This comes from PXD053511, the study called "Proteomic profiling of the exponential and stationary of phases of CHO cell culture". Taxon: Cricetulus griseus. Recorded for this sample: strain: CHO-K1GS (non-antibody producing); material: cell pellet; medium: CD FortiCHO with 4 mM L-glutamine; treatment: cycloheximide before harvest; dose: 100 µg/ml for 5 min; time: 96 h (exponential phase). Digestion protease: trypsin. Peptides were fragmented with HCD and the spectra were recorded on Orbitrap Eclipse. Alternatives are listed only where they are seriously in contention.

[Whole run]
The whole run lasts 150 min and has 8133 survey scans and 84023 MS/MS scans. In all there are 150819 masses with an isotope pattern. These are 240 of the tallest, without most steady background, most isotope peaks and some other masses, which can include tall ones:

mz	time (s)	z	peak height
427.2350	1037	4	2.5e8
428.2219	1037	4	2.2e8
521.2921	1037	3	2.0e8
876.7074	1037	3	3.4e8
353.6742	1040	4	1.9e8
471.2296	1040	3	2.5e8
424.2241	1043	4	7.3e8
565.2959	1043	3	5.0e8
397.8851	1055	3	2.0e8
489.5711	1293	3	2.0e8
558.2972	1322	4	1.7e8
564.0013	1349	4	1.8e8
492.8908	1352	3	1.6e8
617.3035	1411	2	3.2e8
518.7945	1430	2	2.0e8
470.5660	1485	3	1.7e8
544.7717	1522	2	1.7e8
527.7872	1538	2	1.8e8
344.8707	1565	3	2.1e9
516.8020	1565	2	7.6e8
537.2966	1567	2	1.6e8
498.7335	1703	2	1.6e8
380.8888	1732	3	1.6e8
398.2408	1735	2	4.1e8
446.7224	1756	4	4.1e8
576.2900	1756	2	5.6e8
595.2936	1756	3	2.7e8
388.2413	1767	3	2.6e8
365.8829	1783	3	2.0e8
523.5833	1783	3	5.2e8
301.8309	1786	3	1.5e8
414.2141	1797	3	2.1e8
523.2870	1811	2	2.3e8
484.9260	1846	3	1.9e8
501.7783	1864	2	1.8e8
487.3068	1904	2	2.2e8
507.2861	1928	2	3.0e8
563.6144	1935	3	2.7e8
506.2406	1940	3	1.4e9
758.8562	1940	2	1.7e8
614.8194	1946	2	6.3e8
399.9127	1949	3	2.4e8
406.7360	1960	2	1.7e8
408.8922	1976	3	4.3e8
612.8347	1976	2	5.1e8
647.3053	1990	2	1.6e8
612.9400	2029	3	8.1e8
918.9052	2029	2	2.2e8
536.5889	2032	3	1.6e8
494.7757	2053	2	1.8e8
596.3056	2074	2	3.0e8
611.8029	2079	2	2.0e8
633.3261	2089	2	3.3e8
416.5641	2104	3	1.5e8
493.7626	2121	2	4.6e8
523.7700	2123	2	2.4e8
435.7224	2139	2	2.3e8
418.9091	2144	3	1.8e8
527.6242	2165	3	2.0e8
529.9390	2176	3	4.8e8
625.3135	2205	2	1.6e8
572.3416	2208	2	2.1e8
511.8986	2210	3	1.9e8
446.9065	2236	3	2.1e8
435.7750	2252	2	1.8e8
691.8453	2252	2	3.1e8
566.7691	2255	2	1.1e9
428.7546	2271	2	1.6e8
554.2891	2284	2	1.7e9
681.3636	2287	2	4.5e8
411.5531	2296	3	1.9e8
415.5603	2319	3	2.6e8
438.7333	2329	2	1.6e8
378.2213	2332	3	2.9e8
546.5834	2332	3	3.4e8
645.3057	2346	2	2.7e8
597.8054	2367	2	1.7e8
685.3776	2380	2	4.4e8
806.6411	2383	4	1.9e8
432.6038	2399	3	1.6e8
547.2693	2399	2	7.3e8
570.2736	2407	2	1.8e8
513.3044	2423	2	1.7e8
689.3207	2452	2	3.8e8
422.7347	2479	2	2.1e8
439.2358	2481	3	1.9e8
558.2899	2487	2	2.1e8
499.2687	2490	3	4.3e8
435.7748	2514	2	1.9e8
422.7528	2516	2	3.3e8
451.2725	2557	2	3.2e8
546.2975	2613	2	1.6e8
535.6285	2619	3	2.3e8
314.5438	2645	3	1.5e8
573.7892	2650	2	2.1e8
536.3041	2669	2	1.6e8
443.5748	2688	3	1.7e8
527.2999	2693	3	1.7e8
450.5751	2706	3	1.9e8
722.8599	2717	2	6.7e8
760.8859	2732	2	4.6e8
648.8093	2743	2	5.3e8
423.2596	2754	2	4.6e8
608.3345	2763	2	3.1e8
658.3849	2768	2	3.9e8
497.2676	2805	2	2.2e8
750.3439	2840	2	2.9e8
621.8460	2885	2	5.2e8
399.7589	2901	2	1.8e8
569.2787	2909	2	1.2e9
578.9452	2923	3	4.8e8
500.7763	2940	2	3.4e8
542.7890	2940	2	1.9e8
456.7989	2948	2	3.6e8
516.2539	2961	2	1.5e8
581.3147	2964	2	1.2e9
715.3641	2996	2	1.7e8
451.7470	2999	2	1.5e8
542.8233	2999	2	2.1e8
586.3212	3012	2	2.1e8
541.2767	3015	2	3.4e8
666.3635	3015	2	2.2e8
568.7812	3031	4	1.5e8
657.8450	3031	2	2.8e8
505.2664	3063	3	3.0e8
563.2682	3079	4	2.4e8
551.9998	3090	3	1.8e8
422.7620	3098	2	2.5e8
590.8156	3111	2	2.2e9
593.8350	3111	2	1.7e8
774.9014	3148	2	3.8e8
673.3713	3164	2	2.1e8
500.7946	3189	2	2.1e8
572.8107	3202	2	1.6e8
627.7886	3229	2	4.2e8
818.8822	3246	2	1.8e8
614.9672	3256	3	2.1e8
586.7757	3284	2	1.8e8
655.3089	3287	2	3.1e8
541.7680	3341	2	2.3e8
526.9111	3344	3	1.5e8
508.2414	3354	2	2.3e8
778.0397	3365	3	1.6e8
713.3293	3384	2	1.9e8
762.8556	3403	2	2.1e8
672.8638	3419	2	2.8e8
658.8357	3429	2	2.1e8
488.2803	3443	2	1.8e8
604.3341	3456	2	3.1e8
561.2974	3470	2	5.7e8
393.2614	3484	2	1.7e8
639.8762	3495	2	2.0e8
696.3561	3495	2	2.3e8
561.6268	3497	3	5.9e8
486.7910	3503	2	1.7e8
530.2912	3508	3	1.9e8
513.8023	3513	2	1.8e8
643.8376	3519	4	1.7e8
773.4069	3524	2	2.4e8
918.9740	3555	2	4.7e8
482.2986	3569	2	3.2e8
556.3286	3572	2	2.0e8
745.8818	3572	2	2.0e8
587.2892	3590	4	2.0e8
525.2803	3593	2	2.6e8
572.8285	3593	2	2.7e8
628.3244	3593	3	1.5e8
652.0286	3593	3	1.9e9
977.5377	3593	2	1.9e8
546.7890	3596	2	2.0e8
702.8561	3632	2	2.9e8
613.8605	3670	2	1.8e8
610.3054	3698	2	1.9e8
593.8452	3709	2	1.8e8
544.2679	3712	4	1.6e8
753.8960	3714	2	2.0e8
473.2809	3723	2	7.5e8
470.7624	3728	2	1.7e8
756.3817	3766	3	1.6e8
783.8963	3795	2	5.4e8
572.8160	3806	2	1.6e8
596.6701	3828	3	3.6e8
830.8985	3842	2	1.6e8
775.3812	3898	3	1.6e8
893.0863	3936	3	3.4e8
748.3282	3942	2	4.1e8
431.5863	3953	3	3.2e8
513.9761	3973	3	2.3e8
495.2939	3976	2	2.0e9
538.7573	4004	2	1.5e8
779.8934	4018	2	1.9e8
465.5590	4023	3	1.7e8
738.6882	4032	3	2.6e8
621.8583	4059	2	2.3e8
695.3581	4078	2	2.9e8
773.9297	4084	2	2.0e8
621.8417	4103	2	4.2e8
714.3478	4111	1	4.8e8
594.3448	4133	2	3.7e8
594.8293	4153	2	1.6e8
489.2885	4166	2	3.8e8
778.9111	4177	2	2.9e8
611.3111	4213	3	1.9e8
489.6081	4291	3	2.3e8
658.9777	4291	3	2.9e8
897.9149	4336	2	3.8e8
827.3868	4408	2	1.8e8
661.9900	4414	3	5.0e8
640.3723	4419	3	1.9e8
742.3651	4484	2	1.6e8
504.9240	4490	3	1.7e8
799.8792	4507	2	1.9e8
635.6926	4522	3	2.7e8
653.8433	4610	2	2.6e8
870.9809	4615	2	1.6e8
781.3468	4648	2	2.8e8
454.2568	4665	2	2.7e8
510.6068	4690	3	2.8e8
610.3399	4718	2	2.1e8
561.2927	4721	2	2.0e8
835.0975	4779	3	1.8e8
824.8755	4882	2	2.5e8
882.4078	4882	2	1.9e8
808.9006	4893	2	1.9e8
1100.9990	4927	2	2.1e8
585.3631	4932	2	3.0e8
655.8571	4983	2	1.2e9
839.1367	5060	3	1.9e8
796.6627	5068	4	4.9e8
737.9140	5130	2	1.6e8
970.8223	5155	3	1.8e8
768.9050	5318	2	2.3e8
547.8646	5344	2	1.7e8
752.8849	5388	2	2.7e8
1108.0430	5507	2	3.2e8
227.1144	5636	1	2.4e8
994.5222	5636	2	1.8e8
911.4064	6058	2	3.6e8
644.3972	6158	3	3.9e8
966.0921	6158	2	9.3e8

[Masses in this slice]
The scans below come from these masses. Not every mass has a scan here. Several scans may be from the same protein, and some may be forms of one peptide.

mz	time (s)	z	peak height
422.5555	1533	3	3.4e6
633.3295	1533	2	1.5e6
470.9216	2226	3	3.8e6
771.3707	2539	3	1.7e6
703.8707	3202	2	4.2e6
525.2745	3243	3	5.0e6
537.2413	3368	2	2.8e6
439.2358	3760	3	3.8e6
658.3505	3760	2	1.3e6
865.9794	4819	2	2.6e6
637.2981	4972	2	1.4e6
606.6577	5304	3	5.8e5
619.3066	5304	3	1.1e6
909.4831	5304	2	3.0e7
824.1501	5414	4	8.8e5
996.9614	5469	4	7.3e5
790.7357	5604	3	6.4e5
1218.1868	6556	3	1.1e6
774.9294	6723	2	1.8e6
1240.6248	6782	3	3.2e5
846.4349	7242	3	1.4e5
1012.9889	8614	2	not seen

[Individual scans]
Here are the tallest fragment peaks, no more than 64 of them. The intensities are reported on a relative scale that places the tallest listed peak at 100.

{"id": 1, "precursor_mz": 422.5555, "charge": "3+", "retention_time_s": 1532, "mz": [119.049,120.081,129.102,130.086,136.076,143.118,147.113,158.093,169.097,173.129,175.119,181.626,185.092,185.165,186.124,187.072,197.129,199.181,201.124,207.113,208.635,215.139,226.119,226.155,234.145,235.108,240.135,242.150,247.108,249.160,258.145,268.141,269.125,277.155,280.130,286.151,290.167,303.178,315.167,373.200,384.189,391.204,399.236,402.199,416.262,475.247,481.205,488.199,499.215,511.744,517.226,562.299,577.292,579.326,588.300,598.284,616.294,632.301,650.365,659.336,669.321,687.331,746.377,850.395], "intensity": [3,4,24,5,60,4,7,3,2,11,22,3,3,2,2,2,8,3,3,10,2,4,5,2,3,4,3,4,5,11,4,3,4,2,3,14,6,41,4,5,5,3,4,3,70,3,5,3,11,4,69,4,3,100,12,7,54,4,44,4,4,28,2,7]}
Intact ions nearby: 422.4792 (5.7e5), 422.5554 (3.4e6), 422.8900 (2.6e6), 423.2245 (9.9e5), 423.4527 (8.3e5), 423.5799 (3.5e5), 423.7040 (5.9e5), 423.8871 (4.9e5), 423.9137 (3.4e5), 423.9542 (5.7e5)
Peak annotations:
* 175.119 = y1
* 303.178 = y2
* 416.262 = y3
* 208.635 = y3^2
* 579.326 = y4
* 290.167 = y4^2
* 650.365 = y5
* 186.124 = b2
* 315.167 = b3
* 402.199 = b4
* 517.226 = b5
* 616.294 = b6
* 687.331 = b7
* 850.395 = b8
* 158.093 = y1-NH3
* 286.151 = y2-NH3
* 399.236 = y3-NH3
* 562.299 = y4-NH3
* 169.097 = b2-NH3
* 384.189 = b4-H2O
* 499.215 = b5-H2O
* 598.284 = b6-H2O
* 669.321 = b7-H2O
* 588.300 = a6
* 659.336 = a7
* 187.072 = GE internal
* 207.113 = AY-CO internal
* 235.108 = AY internal
* 242.150 = IQ internal
* 249.160 = YI-CO internal
* 277.155 = YI internal
* 136.076 = imm Y
Best match: KGESDVAYIQR (almost certain)
From: Coiled-coil domain containing 137 (Ccdc137, A0A3L7H9Y5)

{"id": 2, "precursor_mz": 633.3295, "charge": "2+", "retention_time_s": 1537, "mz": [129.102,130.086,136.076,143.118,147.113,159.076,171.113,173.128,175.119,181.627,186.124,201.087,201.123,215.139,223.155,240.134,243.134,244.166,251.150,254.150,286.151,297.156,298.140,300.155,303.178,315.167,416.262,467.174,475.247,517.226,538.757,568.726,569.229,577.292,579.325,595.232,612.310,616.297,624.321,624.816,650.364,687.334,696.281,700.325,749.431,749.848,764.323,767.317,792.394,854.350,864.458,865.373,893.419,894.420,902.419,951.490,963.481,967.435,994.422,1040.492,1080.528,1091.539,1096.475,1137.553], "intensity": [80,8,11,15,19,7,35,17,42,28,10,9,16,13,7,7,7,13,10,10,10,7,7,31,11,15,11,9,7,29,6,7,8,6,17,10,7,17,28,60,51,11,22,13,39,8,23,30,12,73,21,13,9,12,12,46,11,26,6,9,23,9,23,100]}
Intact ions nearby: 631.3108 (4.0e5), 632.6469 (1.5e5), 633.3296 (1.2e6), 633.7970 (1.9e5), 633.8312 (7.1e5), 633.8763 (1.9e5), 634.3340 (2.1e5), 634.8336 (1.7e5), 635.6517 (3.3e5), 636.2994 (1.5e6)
The same neutral mass as scan 1, in a different charge state and at about the same time. Recurring here: that scan's b5, b6, b7, y1, y2, y3, y4 and y5.
Peak annotations:
* 175.119 = y1
* 303.178 = y2
* 416.262 = y3
* 579.325 = y4
* 650.364 = y5
* 749.431 = y6
* 864.458 = y7
* 951.490 = y8
* 1080.528 = y9
* 1137.553 = y10
* 186.124 = b2
* 315.167 = b3
* 517.226 = b5
* 616.297 = b6
* 687.334 = b7
* 963.481 = b9
* 1091.539 = b10
* 286.151 = y2-NH3
* 297.156 = b3-H2O
* 298.140 = b3-NH3
* 624.321 = parent-H2O^2
* 624.816 = parent-NH3^2
* 136.076 = imm Y
Best match: KGESDVAYIQR (almost certain)
From: Coiled-coil domain containing 137 (Ccdc137, A0A3L7H9Y5)
Likely interfering peptide: VAELSATQC[Carbamidomethyl]C[Carbamidomethyl]K, charge 2, m/z 633.80; its peaks: y1 147.113, b2 171.113, b3 300.155, y3 467.174, y4 595.232, y5 696.281, y6 767.317, y7 854.350, y8 967.435, y9 1096.475

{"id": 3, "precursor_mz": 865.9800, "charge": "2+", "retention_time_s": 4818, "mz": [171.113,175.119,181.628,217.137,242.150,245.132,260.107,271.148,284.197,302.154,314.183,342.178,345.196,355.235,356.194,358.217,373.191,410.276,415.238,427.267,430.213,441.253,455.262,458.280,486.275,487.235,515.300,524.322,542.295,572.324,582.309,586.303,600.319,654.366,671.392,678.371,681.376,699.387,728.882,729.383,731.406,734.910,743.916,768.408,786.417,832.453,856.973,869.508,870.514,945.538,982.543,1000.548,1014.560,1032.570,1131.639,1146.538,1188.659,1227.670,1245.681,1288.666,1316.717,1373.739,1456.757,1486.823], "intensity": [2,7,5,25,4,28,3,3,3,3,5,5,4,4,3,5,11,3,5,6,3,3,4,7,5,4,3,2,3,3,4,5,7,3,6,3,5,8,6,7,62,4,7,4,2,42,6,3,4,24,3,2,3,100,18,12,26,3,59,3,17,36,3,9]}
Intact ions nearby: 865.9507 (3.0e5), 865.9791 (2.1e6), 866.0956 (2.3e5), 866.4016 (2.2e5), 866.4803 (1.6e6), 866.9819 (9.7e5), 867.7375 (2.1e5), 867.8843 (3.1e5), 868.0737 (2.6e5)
Peak annotations:
* 175.119 = y1
* 731.406 = y7
* 832.453 = y8
* 945.538 = y9
* 1032.570 = y10
* 1131.639 = y11
* 1188.659 = y12
* 1245.681 = y13
* 1316.717 = y14
* 1373.739 = y15
* 1486.823 = y16
* 743.916 = y16^2
* 245.132 = b2
* 358.217 = b3
* 415.238 = b4
* 486.275 = b5
* 600.319 = b7
* 699.387 = b8
* 786.417 = b9
* 1000.548 = b11
* 1014.560 = y10-H2O
* 1227.670 = y13-H2O
* 678.371 = y15-H2O^2
* 734.910 = y16-H2O^2
* 582.309 = b7-H2O
* 681.376 = b8-H2O
* 768.408 = b9-H2O
* 982.543 = b11-H2O
* 217.137 = a2
* 458.280 = a5
* 572.324 = a7
* 671.392 = a8
* 856.973 = parent-H2O^2
* 171.113 = LG internal
* 242.150 = LGA internal
* 284.197 = LLG internal
* 355.235 = LLGA internal
Best match: MLLGAGGVSLTPSTSLAR (almost certain)
From: Coiled-coil domain containing 137 (Ccdc137, A0A3L7H9Y5)

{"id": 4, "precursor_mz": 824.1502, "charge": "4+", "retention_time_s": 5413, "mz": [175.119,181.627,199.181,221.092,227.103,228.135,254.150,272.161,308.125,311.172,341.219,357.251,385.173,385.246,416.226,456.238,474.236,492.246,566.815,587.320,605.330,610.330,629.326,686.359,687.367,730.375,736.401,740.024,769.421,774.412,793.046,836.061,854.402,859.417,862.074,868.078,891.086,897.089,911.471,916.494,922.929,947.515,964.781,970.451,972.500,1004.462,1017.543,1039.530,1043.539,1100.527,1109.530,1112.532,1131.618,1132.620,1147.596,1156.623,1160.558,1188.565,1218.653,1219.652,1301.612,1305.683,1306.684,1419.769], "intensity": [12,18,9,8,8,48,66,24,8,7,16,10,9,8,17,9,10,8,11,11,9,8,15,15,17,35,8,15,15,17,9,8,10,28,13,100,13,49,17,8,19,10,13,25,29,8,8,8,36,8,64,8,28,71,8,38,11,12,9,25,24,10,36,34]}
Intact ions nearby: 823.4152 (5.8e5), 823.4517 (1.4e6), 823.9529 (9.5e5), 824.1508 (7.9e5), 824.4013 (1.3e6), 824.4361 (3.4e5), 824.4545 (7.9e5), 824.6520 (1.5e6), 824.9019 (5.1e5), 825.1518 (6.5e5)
Peak annotations:
* 175.119 = y1
* 774.412 = y7
* 911.471 = y8
* 456.238 = y8^2
* 1039.530 = y9
* 629.326 = y11^2
* 854.402 = y15^2
* 922.929 = y16^2
* 1004.462 = y17^2
* 1109.530 = y19^2
* 740.024 = y19^3
* 1188.565 = y21^2
* 1301.612 = y23^2
* 868.078 = y23^3
* 897.089 = y24^3
* 272.161 = b3
* 385.246 = b4
* 605.330 = b6
* 970.451 = b27^3
* 228.135 = y4-NH3^2
* 1100.527 = y19-H2O^2
* 254.150 = b3-H2O
* 587.320 = b6-H2O
* 357.251 = a4
* 221.092 = GY internal
* 227.103 = PE internal
* 308.125 = GYS internal
* 385.173 = PEGT internal
Best match: GTLIGYSPEGTPLYHFMGDAFQHSSQSIPR (almost certain)
From: Zinc transporter (Slc30a5, A0A8C2QHT5)
Likely interfering peptide: VQLSSPGQLFTALER, charge 2, m/z 823.45; its peaks: b3 341.219, y6 736.401, y10 1131.618, y11 1218.653, y12 1305.683

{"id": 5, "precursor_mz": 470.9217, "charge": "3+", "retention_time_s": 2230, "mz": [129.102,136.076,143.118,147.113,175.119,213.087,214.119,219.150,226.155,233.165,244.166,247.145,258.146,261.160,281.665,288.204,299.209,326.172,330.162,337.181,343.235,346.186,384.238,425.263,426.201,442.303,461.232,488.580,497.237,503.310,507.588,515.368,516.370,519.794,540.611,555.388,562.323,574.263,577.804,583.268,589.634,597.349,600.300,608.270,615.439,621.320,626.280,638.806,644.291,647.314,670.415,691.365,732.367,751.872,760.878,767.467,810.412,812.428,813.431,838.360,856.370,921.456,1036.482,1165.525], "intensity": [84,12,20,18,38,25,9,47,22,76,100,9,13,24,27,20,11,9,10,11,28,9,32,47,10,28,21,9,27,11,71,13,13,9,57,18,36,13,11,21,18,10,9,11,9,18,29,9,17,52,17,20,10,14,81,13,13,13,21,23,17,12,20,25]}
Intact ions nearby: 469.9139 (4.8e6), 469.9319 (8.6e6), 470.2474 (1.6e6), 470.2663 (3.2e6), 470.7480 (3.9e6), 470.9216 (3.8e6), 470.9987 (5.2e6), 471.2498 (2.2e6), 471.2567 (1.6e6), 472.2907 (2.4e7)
Peak annotations:
* 147.113 = y1
* 244.166 = y2
* 343.235 = y3
* 442.303 = y4
* 555.388 = y5
* 670.415 = y6
* 767.467 = y7
* 384.238 = y7^2
* 644.291 = b6
* 856.370 = b8
* 129.102 = y1-H2O
* 226.155 = y2-H2O
* 497.237 = b5-H2O
* 626.280 = b6-H2O
* 838.360 = b8-H2O
* 326.172 = PDI internal
Best match: EAKGEEPDIVVPK (almost certain)
From: Coiled-coil domain containing 137 (Ccdc137, A0A3L7H9Y5)
Likely interfering peptide: IFVGGIKEDTEEHHLR, charge 4, m/z 470.75; its peaks: y1 175.119, b2 261.160, y2 288.204, y3 425.263, y4 562.323, y5 691.365, y7 921.456, y8 1036.482, y9 1165.525

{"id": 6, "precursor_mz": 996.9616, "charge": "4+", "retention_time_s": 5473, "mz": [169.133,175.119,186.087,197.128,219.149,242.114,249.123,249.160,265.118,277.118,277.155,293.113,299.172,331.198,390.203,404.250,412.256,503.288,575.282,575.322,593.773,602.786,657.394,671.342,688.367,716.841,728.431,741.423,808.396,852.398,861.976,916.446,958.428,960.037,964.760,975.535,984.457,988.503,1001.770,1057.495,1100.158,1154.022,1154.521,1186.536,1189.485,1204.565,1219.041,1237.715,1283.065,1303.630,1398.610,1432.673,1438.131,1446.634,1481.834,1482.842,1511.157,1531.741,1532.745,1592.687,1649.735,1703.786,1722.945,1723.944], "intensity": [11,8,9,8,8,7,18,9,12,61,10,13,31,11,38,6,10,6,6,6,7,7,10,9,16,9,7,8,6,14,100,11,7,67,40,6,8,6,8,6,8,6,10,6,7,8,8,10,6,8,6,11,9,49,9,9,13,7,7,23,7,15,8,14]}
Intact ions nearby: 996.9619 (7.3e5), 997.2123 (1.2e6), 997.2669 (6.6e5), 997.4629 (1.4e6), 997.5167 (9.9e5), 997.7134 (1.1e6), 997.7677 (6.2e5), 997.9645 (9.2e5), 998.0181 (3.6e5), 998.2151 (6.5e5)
Peak annotations:
* 404.250 = y3
* 975.535 = y8
* 1703.786 = y14
* 852.398 = y14^2
* 916.446 = y15^2
* 1154.022 = y18^2
* 1283.065 = y20^2
* 1446.634 = y23^2
* 964.760 = y23^3
* 1511.157 = y24^2
* 1592.687 = y25^2
* 277.118 = b2
* 390.203 = b3
* 503.288 = b4
* 688.367 = b6
* 1438.131 = y23-NH3^2
* 671.342 = b6-NH3
* 1531.741 = b13-H2O
* 249.123 = a2
* 299.172 = INA internal
* 412.256 = IINA internal
* 1154.521 = y18^2 isotope
* 1532.745 = b13-H2O isotope
Best match: FEIINAIYEPTEEEC[Carbamidomethyl]EWKPDEEEEISEELKEK (highly likely)
From: Nucleosome assembly protein 1-like 1 isoform 1 (H671_1g2981, A0A061IHW7)
Likely interfering peptide: FVPREEGPYEVEVTYDGVPVPGSPFPLEAVAPTKPSK, charge 4, m/z 997.02; its peaks: y3 331.198, y6 657.394, y7 728.431, b10 1204.565, y12 1237.715, b11 1303.630, b12 1432.673, y14 1481.834, y17 1722.945

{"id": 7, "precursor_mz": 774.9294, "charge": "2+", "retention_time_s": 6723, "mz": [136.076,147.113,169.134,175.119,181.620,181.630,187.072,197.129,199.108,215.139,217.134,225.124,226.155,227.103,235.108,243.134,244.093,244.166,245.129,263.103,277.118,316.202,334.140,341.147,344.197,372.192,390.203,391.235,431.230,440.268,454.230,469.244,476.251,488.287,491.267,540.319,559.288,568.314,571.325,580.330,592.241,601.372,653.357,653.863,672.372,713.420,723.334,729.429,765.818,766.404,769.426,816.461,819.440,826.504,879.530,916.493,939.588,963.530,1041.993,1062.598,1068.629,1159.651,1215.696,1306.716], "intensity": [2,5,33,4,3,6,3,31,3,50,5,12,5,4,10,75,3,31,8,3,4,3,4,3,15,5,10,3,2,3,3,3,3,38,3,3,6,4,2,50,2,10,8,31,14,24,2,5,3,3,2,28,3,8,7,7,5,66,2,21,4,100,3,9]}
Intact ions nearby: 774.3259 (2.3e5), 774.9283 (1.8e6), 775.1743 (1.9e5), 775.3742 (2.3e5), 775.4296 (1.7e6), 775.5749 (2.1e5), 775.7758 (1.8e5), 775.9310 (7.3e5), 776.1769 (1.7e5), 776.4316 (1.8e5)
Peak annotations:
* 147.113 = y1
* 244.166 = y2
* 391.235 = y3
* 488.287 = y4
* 601.372 = y5
* 729.429 = y6
* 816.461 = y7
* 963.530 = y8
* 1062.598 = y9
* 1159.651 = y10
* 580.330 = y10^2
* 1306.716 = y11
* 653.863 = y11^2
* 243.134 = b2
* 390.203 = b3
* 226.155 = y2-H2O
* 571.325 = y10-H2O^2
* 225.124 = b2-H2O
* 372.192 = b3-H2O
* 469.244 = b4-H2O
* 568.314 = b5-H2O
* 215.139 = a2
* 169.134 = PV-CO internal
* 197.129 = PV internal
* 217.134 = FP-CO internal
* 235.108 = FS internal
* 245.129 = FP internal
* 344.197 = FPV internal
* 431.230 = PVFS internal
* 476.251 = FSQL internal
* 491.267 = FPVF internal
* 559.288 = PVFSQ internal
* 672.372 = PVFSQL internal
Best match: ELFPVFSQLPFPK (almost certain)
From: Bombesin receptor-activated protein C6orf89 homolog isoform X1 (C1H6orf89, A0A9J7JAN4)
Likely interfering peptide: EGFFELIPQDLIK, charge 2, m/z 774.92; its peaks: b2 187.072, b3 334.140, y6 713.420, b6 723.334, y7 826.504, y8 939.588, y9 1068.629, y10 1215.696

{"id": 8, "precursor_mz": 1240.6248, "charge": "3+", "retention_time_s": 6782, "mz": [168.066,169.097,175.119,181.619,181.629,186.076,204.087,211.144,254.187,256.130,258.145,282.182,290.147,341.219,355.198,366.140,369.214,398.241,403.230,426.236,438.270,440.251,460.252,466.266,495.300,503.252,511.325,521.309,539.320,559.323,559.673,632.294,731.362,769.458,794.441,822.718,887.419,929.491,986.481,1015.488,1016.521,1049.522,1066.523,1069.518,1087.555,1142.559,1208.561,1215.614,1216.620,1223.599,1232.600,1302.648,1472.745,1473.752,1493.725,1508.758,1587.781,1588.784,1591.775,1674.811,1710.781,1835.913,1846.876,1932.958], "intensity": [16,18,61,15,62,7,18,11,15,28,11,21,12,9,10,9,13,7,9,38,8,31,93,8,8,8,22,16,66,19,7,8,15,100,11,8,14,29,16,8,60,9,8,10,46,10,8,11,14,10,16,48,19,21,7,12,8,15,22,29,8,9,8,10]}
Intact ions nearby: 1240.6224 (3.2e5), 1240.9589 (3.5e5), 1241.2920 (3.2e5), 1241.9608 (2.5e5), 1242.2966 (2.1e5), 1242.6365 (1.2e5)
Peak annotations:
* 175.119 = y1
* 290.147 = y2
* 403.230 = y3
* 460.252 = y4
* 559.323 = y5
* 769.458 = y7
* 929.491 = y8
* 1016.521 = y9
* 1087.555 = y10
* 1215.614 = y11
* 1302.648 = y12
* 1472.745 = y14
* 1587.781 = y15
* 1674.811 = y16
* 258.145 = b3
* 355.198 = b4
* 426.236 = b5
* 539.320 = b6
* 794.441 = b9
* 1932.958 = b19
* 521.309 = b6-H2O
* 398.241 = a5
* 511.325 = a6
* 169.097 = PA internal
* 211.144 = IP internal
* 256.130 = SPA internal
* 282.182 = PAI internal
* 369.214 = SPAI internal
* 466.266 = PAIPS internal
* 503.252 = PLYE internal
* 632.294 = PLYEE internal
* 731.362 = PLYEEV internal
* 1216.620 = y11 isotope
* 1473.752 = y14 isotope
* 1588.784 = y15 isotope
Best match: AVSPAIPSAPLYEEVTYSGISDGLSQASC[Carbamidomethyl]PLVGLDR (almost certain)
From: E3 ubiquitin-protein ligase (Mgrn1, A0A9J7G9E3)

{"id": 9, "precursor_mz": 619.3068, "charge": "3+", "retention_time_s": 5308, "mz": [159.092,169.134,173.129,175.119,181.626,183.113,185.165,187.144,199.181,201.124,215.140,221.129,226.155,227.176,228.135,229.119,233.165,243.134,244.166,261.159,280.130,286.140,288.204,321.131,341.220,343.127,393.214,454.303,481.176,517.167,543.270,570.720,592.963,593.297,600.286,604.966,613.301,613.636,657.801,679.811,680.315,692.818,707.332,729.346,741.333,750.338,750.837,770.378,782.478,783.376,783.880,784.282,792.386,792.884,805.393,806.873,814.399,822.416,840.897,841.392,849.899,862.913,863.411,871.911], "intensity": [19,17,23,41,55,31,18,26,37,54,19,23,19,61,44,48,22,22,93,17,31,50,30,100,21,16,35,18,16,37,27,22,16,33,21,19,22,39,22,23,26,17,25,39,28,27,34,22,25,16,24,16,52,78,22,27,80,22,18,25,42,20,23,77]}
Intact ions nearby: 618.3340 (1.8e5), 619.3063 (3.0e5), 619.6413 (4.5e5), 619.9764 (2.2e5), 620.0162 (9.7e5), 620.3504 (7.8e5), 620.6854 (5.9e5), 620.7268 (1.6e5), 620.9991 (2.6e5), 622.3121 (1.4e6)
Peak annotations:
* 175.119 = y1
* 729.346 = y11^2
* 814.399 = y13^2
* 543.270 = y13^3
* 871.911 = y14^2
* 229.119 = b2
* 286.140 = b3
* 841.392 = b14^2
* 805.393 = y13-H2O^2
* 862.913 = y14-H2O^2
* 863.411 = y14-NH3^2
* 657.801 = b11-NH3^2
* 201.124 = a2
* 613.301 = parent-H2O^3
* 613.636 = parent-NH3^3
Best match: LDGIEEM[Oxidation]EREIHRGR (less likely)

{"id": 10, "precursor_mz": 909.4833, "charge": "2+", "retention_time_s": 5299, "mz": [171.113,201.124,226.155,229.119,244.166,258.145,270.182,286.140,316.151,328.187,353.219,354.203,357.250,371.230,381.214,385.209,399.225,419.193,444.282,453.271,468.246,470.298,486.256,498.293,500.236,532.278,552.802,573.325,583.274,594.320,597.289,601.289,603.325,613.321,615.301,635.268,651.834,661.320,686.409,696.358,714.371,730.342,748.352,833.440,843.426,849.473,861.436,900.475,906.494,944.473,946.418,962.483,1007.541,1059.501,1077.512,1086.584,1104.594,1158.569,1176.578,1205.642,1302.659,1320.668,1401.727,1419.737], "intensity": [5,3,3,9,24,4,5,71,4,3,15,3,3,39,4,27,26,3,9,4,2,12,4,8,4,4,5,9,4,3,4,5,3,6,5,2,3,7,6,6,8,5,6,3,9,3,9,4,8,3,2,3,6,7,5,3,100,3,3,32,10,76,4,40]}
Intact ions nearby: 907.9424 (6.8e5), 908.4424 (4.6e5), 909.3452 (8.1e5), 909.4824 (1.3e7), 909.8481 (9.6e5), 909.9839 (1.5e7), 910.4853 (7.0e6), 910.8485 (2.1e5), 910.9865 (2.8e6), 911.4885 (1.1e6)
Peak annotations:
* 244.166 = y2
* 357.250 = y3
* 444.282 = y4
* 573.325 = y5
* 686.409 = y6
* 849.473 = y7
* 906.494 = y8
* 1007.541 = y9
* 1104.594 = y10
* 552.802 = y10^2
* 1205.642 = y11
* 603.325 = y11^2
* 1320.668 = y12
* 1419.737 = y13
* 229.119 = b2
* 286.140 = b3
* 399.225 = b4
* 498.293 = b5
* 613.321 = b6
* 714.371 = b7
* 226.155 = y2-H2O
* 1086.584 = y10-H2O
* 594.320 = y11-H2O^2
* 1302.659 = y12-H2O
* 651.834 = y12-H2O^2
* 1401.727 = y13-H2O
* 381.214 = b4-H2O
* 696.358 = b7-H2O
* 201.124 = a2
* 258.145 = a3
* 371.230 = a4
* 470.298 = a5
* 900.475 = parent-H2O^2
* 171.113 = GL internal
* 270.182 = GLV internal
* 316.151 = VDT internal
* 328.187 = LVD internal
* 385.209 = DGLV internal
* 419.193 = PTGY internal
* 532.278 = PTGYI internal
* 661.320 = PTGYIE internal
Best match: LDGLVDTPTGYIESLPK (almost certain)
From: Nucleosome assembly protein 1-like 1 isoform 1 (H671_1g2981, A0A061IHW7)

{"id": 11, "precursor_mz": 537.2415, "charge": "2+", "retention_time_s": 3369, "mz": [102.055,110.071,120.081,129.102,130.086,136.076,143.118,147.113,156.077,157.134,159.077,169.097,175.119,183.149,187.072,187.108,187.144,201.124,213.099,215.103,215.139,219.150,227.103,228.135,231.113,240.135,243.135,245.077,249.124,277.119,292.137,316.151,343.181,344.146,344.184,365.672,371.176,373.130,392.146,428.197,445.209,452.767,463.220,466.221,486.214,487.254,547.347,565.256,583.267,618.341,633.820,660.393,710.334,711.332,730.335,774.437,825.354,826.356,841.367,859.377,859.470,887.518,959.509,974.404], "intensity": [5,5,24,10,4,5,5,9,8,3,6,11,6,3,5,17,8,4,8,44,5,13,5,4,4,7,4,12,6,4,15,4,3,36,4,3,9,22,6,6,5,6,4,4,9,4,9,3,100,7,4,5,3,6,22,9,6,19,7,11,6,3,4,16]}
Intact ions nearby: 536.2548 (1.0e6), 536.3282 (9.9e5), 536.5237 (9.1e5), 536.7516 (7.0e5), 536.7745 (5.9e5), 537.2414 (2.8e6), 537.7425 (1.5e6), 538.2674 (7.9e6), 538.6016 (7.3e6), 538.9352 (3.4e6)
Peak annotations: none
Best match: unassigned

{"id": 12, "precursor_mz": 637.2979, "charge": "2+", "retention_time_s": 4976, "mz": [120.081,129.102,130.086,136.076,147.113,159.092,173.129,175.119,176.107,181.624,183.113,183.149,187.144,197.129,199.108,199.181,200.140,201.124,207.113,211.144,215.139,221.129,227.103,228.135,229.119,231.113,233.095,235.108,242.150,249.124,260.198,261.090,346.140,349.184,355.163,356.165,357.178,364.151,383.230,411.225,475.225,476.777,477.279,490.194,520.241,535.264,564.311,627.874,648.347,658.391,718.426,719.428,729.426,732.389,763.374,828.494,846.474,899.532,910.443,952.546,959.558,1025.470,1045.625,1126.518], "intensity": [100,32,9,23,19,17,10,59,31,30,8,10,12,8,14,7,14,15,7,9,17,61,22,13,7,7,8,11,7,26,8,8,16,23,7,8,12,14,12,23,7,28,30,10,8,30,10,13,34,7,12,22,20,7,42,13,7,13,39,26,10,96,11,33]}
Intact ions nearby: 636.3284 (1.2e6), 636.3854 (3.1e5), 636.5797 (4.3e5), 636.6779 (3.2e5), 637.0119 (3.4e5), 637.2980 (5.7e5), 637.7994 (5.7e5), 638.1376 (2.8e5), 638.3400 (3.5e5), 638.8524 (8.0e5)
Peak annotations:
* 175.119 = y1
* 349.184 = y3
* 535.264 = y4
* 648.347 = y5
* 763.374 = y6
* 910.443 = y7
* 1025.470 = y8
* 1126.518 = y9
* 249.124 = b2
* 364.151 = b3
* 231.113 = b2-H2O
* 346.140 = b3-H2O
* 221.129 = a2
* 201.124 = DL-CO internal
* 229.119 = DL internal
* 120.081 = imm F
* 159.092 = imm W
Best match: FTDFDLWSSR (almost certain)
From: Bombesin receptor-activated protein C6orf89 homolog isoform X1 (C1H6orf89, A0A9J7JAN4)

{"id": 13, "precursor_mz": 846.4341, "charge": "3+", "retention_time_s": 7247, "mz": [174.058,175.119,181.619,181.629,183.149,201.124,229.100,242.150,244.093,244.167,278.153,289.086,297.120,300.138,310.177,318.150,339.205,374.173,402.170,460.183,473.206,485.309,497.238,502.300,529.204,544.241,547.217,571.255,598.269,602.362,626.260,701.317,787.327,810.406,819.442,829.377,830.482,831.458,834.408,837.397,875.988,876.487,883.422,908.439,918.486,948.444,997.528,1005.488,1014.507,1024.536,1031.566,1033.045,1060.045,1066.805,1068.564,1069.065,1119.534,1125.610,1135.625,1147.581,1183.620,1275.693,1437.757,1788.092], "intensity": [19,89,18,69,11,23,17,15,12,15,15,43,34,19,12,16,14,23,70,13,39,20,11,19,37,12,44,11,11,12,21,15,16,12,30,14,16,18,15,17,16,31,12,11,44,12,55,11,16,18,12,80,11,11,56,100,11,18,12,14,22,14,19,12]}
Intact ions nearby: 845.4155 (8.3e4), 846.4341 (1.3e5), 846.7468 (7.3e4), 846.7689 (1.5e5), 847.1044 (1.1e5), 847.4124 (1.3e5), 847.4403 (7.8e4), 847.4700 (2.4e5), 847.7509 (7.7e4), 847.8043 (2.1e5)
Peak annotations:
* 175.119 = y1
* 502.300 = y4
* 831.458 = y7
* 918.486 = y8
* 1031.566 = y9
* 1437.757 = y12
* 819.442 = y14^2
* 875.988 = y15^2
* 997.528 = y17^2
* 1033.045 = y18^2
* 1068.564 = y19^2
* 174.058 = b1
* 289.086 = b2
* 402.170 = b3
* 473.206 = b4
* 544.241 = b5
* 787.327 = b7
* 810.406 = b14^2
* 1024.536 = y18-NH3^2
* 1060.045 = y19-NH3^2
* 374.173 = a3
* 201.124 = IS internal
* 244.093 = NE internal
* 876.487 = y15^2 isotope
* 1069.065 = y19^2 isotope
Best match: [Acetyl]-MDLAANEISIYDKLSETVDLVR (almost certain)
From: Bombesin receptor-activated protein C6orf89 homolog isoform X1 (C1H6orf89, A0A9J7JAN4)

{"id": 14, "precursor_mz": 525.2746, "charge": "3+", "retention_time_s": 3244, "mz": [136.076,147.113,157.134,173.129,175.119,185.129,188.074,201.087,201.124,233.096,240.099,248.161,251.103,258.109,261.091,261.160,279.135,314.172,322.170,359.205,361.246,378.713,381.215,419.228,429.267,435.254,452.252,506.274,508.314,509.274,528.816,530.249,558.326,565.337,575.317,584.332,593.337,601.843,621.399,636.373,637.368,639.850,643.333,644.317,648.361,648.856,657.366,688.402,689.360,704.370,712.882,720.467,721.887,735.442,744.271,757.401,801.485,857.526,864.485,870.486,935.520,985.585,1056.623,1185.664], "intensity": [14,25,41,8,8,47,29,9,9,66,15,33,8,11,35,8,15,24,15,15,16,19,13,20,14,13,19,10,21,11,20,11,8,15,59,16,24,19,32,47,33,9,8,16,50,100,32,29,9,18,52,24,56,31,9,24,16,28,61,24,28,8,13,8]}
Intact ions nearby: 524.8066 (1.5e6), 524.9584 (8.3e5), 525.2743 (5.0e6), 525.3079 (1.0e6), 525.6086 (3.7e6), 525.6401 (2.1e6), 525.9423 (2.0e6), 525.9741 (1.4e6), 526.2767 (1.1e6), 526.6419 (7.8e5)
Peak annotations:
* 147.113 = y1
* 248.161 = y2
* 361.246 = y3
* 508.314 = y4
* 621.399 = y5
* 720.467 = y6
* 857.526 = y7
* 429.267 = y7^2
* 985.585 = y8
* 1056.623 = y9
* 528.816 = y9^2
* 1185.664 = y10
* 593.337 = y10^2
* 657.366 = y11^2
* 721.887 = y12^2
* 261.091 = b2
* 584.332 = y10-H2O^2
* 648.361 = y11-H2O^2
* 648.856 = y11-NH3^2
* 712.882 = y12-H2O^2
* 233.096 = a2
* 201.087 = EA internal
* 240.099 = EQ-H2O internal
* 258.109 = EQ internal
* 261.160 = LF internal
Best match: MEQEAQHVLFLTK (almost certain)
From: Coiled-coil domain containing 137 (Ccdc137, A0A3L7H9Y5)
Likely interfering peptide: LAEVALAYAK, charge 2, m/z 524.81; its peaks: b2 185.129, b3 314.172, y3 381.215, y4 452.252, y5 565.337, y6 636.373, y7 735.442, y8 864.485, y9 935.520

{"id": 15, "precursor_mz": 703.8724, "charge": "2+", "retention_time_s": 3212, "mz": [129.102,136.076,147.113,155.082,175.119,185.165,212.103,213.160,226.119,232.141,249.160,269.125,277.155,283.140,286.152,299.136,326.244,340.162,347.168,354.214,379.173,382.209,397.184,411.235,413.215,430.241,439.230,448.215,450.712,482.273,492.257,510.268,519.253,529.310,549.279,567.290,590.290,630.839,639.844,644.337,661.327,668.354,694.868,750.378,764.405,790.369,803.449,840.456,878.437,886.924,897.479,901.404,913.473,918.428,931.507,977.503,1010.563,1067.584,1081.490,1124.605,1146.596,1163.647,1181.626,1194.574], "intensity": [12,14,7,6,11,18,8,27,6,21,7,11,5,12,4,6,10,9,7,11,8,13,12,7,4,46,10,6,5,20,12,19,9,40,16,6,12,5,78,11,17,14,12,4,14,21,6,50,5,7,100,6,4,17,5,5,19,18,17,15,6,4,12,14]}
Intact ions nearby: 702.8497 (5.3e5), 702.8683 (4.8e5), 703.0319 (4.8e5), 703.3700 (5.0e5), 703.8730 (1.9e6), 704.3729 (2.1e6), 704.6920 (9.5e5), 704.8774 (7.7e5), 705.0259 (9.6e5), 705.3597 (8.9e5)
Peak annotations:
* 175.119 = y1
* 430.241 = y4
* 529.310 = y5
* 644.337 = y6
* 840.456 = y8
* 897.479 = y9
* 1010.563 = y10
* 1067.584 = y11
* 1124.605 = y12
* 1181.626 = y13
* 639.844 = y14^2
* 668.354 = y15^2
* 226.119 = b3
* 283.140 = b4
* 340.162 = b5
* 397.184 = b6
* 510.268 = b7
* 567.290 = b8
* 878.437 = b11
* 977.503 = b12
* 413.215 = y4-NH3
* 630.839 = y14-H2O^2
* 379.173 = b6-H2O
* 492.257 = b7-H2O
* 549.279 = b8-H2O
* 482.273 = a7
* 694.868 = parent-H2O^2
* 155.082 = GP internal
* 212.103 = GPG internal
* 269.125 = GPGG internal
* 382.209 = PGGGL internal
* 439.230 = PGGGLG internal
Best match: AGPGGGLGPVDVPSAR (almost certain)
From: Zinc transporter (Slc30a5, A0A8C2QHT5)

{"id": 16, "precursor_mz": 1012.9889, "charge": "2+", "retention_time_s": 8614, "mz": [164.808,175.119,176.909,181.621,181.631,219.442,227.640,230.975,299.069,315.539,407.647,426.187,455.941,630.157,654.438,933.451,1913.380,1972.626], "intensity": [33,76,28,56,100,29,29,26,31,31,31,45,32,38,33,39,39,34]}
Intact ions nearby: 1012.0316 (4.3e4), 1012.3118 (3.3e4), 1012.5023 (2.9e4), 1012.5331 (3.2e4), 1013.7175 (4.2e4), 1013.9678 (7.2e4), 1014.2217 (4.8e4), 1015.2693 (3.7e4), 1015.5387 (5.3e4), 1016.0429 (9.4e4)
Peak annotations: none
Best match: unidentified

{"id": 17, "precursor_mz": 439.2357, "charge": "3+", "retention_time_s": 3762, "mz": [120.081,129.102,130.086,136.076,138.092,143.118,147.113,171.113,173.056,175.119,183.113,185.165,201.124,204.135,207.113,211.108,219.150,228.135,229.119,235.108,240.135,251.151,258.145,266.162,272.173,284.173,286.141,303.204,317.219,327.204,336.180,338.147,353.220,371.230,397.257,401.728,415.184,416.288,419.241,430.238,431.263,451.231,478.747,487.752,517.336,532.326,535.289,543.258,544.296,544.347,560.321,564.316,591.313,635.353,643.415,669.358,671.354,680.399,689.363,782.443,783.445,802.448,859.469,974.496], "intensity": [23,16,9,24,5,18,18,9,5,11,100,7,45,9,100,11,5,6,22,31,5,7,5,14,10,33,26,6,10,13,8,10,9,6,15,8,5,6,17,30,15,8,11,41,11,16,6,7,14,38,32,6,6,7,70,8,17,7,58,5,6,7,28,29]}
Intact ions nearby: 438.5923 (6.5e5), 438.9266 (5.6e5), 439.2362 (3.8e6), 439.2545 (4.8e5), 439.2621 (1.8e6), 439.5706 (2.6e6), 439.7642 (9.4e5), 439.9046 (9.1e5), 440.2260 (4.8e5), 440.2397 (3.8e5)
Peak annotations:
* 147.113 = y1
* 284.173 = y2
* 397.257 = y3
* 560.321 = y4
* 689.363 = y5
* 802.448 = y6
* 401.728 = y6^2
* 859.469 = y7
* 430.238 = y7^2
* 974.496 = y8
* 487.752 = y8^2
* 544.296 = y9^2
* 229.119 = b2
* 129.102 = y1-H2O
* 130.086 = y1-NH3
* 266.162 = y2-H2O
* 671.354 = y5-H2O
* 336.180 = y5-H2O^2
* 478.747 = y8-H2O^2
* 535.289 = y9-H2O^2
* 211.108 = b2-H2O
* 201.124 = a2
* 286.141 = LDG internal
* 415.184 = DGLE internal
* 543.258 = EYLH internal
* 136.076 = imm Y
Best match: EVLDGLEYLHK (almost certain)
From: Serine/threonine-protein kinase OSR1 (Oxsr1, A0A8C2QJ34)

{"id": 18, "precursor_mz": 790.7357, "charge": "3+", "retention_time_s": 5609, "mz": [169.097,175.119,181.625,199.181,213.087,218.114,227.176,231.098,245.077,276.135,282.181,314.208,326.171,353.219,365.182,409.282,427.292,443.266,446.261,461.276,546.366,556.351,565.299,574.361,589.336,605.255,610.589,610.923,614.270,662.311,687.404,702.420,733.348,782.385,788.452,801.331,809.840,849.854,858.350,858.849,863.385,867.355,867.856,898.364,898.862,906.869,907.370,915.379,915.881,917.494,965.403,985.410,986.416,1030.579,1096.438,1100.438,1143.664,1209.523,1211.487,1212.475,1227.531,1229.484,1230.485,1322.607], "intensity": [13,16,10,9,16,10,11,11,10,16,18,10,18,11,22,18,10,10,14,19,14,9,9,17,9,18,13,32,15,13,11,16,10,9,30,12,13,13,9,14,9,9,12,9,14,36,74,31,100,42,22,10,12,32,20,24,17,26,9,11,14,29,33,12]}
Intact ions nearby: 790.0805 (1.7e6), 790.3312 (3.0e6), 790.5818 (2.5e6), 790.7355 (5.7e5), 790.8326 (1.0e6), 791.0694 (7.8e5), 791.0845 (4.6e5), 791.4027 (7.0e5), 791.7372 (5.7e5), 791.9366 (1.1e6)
Peak annotations:
* 446.261 = y4
* 687.404 = y6
* 788.452 = y7
* 917.494 = y8
* 1030.579 = y9
* 1143.664 = y10
* 1227.531 = b11
* 614.270 = b11^2
* 965.403 = b9-H2O
* 1096.438 = b10-H2O
* 1209.523 = b11-H2O
* 1322.607 = b12-H2O
Best match: EPTTDHTNSMLLLETLQGELK (highly likely)
From: Small kinetochore-associated protein (Knstrn, A0A9J7G673)

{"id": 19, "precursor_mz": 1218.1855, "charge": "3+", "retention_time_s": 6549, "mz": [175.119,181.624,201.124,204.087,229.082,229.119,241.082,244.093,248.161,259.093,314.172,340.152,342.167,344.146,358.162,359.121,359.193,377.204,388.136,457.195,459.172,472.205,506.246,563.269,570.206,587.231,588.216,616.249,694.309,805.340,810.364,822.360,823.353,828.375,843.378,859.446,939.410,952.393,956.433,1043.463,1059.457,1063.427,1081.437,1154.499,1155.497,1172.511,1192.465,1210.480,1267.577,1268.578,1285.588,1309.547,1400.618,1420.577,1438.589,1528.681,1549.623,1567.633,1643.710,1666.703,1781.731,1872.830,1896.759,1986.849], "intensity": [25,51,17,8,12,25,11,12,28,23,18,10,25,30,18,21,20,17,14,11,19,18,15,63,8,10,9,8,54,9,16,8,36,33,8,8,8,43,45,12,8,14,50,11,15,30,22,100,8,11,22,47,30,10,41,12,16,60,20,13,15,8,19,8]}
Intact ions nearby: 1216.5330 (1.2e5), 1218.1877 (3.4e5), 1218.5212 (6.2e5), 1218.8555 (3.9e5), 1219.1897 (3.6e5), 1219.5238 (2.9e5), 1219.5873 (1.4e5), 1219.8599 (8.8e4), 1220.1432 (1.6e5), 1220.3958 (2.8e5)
Peak annotations:
* 248.161 = y2
* 377.204 = y3
* 506.246 = y4
* 563.269 = y5
* 694.309 = y6
* 823.353 = y7
* 952.393 = y8
* 1081.437 = y9
* 1210.480 = y10
* 1309.547 = y11
* 1438.589 = y12
* 1567.633 = y13
* 1666.703 = y14
* 1781.731 = y15
* 1896.759 = y16
* 229.082 = b2
* 342.167 = b3
* 457.195 = b4
* 828.375 = b7
* 956.433 = b8
* 1043.463 = b9
* 1172.511 = b10
* 1285.588 = b11
* 1400.618 = b12
* 1528.681 = b13
* 1643.710 = b14
* 822.360 = b14^2
* 1986.849 = b17
* 359.193 = y3-H2O
* 805.340 = y7-H2O
* 1063.427 = y9-H2O
* 1192.465 = y10-H2O
* 1420.577 = y12-H2O
* 1549.623 = y13-H2O
* 810.364 = b7-H2O
* 939.410 = b8-NH3
* 1154.499 = b10-H2O
* 1267.577 = b11-H2O
* 314.172 = a3
* 201.124 = DI-CO internal
* 229.119 = DI internal
* 241.082 = EE-H2O internal
* 244.093 = DQ internal
* 259.093 = EE internal
* 340.152 = ELD-H2O internal
* 344.146 = DID internal
* 358.162 = ELD internal
* 359.121 = DQD internal
* 388.136 = EEE internal
* 459.172 = DLDD internal
* 472.205 = LDQD internal
* 1155.497 = b10-H2O isotope
* 1268.578 = b11-H2O isotope
Best match: [Acetyl]-ADIDNKEQSELDQDLDDVEEVEEEEMGEETK (almost certain)
From: Nucleosome assembly protein 1-like 1 isoform 1 (H671_1g2981, A0A061IHW7)

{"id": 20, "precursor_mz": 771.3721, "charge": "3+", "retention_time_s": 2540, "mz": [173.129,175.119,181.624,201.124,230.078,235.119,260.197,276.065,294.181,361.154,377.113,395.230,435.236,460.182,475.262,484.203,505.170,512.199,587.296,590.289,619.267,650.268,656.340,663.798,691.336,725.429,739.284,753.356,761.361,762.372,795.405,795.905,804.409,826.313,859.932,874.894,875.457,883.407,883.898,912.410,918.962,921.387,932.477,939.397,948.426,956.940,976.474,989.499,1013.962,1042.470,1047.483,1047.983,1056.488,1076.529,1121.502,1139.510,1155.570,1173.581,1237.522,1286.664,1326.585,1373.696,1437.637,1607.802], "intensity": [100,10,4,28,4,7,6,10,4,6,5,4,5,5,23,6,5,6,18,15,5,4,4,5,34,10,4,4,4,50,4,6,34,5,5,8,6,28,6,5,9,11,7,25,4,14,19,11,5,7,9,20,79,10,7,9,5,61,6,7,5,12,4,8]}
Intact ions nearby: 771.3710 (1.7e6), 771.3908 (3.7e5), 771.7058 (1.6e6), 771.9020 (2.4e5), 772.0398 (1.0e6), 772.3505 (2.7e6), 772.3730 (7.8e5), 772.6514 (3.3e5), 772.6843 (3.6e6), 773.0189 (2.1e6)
Peak annotations:
* 175.119 = y1
* 475.262 = y4
* 590.289 = y5
* 691.336 = y6
* 762.372 = y7
* 875.457 = y8
* 932.477 = y9
* 989.499 = y10
* 1076.529 = y11
* 1173.581 = y12
* 587.296 = y12^2
* 1286.664 = y13
* 1373.696 = y14
* 1607.802 = y16
* 804.409 = y16^2
* 918.962 = y18^2
* 976.474 = y19^2
* 1056.488 = y20^2
* 201.124 = b2
* 361.154 = b3
* 939.397 = b8
* 1139.510 = b10
* 1437.637 = b14
* 1155.570 = y12-H2O
* 795.405 = y16-H2O^2
* 795.905 = y16-NH3^2
* 859.932 = y17-NH3^2
* 1047.483 = y20-H2O^2
* 1047.983 = y20-NH3^2
* 921.387 = b8-H2O
* 1121.502 = b10-H2O
* 173.129 = a2
* 235.119 = PH internal
* 276.065 = C[Carbamidomethyl]D internal
* 377.113 = C[Carbamidomethyl]DT internal
* 435.236 = PHSL internal
* 505.170 = C[Carbamidomethyl]DTQ internal
Best match: TVC[Carbamidomethyl]DTQPHSLPSGGLATDAQTR (almost certain)
From: Small kinetochore-associated protein (Knstrn, A0A9J7G673)

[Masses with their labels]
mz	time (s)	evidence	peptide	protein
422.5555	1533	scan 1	KGESDVAYIQR	Ccdc137
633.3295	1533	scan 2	KGESDVAYIQR	Ccdc137
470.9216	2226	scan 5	EAKGEEPDIVVPK	Ccdc137
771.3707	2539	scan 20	TVC[Carbamidomethyl]DTQPHSLPSGGLATDAQTR	Knstrn
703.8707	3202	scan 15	AGPGGGLGPVDVPSAR	Slc30a5
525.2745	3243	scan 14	MEQEAQHVLFLTK	Ccdc137
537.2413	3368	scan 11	unlabelled	-
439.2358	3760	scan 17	EVLDGLEYLHK	Oxsr1
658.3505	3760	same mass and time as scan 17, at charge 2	EVLDGLEYLHK	Oxsr1
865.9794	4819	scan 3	MLLGAGGVSLTPSTSLAR	Ccdc137
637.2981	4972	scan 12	FTDFDLWSSR	C1H6orf89
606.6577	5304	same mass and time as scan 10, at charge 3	LDGLVDTPTGYIESLPK	Nucleosome assembly protein 1-like 1 isoform 1 (A0A061IHW7)
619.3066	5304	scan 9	LDGIEEM[Oxidation]EREIHRGR (only a guess)	-
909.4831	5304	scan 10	LDGLVDTPTGYIESLPK	Nucleosome assembly protein 1-like 1 isoform 1 (A0A061IHW7)
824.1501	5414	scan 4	GTLIGYSPEGTPLYHFMGDAFQHSSQSIPR	Slc30a5
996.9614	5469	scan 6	FEIINAIYEPTEEEC[Carbamidomethyl]EWKPDEEEEISEELKEK	Nucleosome assembly protein 1-like 1 isoform 1 (A0A061IHW7)
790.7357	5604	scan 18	EPTTDHTNSMLLLETLQGELK	Knstrn
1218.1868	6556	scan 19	[Acetyl]-ADIDNKEQSELDQDLDDVEEVEEEEMGEETK	Nucleosome assembly protein 1-like 1 isoform 1 (A0A061IHW7)
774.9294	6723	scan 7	ELFPVFSQLPFPK	C1H6orf89
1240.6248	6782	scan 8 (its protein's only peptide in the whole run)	AVSPAIPSAPLYEEVTYSGISDGLSQASC[Carbamidomethyl]PLVGLDR	Mgrn1 (rests on one peptide)
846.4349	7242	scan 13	[Acetyl]-MDLAANEISIYDKLSETVDLVR	C1H6orf89
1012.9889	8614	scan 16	unlabelled	-

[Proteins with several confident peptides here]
- Scans 1, 2, 3, 5 and 14: 4 peptides of Coiled-coil domain containing 137 (Ccdc137, A0A3L7H9Y5). These scans cover residues 101-113, 118-141 and 228-245 of its 289 residues.
- Scans 4 and 15: 2 peptides of Zinc transporter (Slc30a5, A0A8C2QHT5). These scans cover residues 11-26 and 370-399 of its 761 residues.
- Scans 6, 10 and 19: 3 peptides of Nucleosome assembly protein 1-like 1 isoform 1 (H671_1g2981, A0A061IHW7). These scans cover residues 43-73, 97-113 and 159-190 of its 569 residues.
- Scans 7, 12 and 13: 3 peptides of Bombesin receptor-activated protein C6orf89 homolog isoform X1 (C1H6orf89, A0A9J7JAN4). These scans cover residues 9-30, 141-150 and 253-265 of its 356 residues.
- Scans 18 and 20: 2 peptides of Small kinetochore-associated protein (Knstrn, A0A9J7G673). These scans cover residues 84-105 and 235-255 of its 312 residues.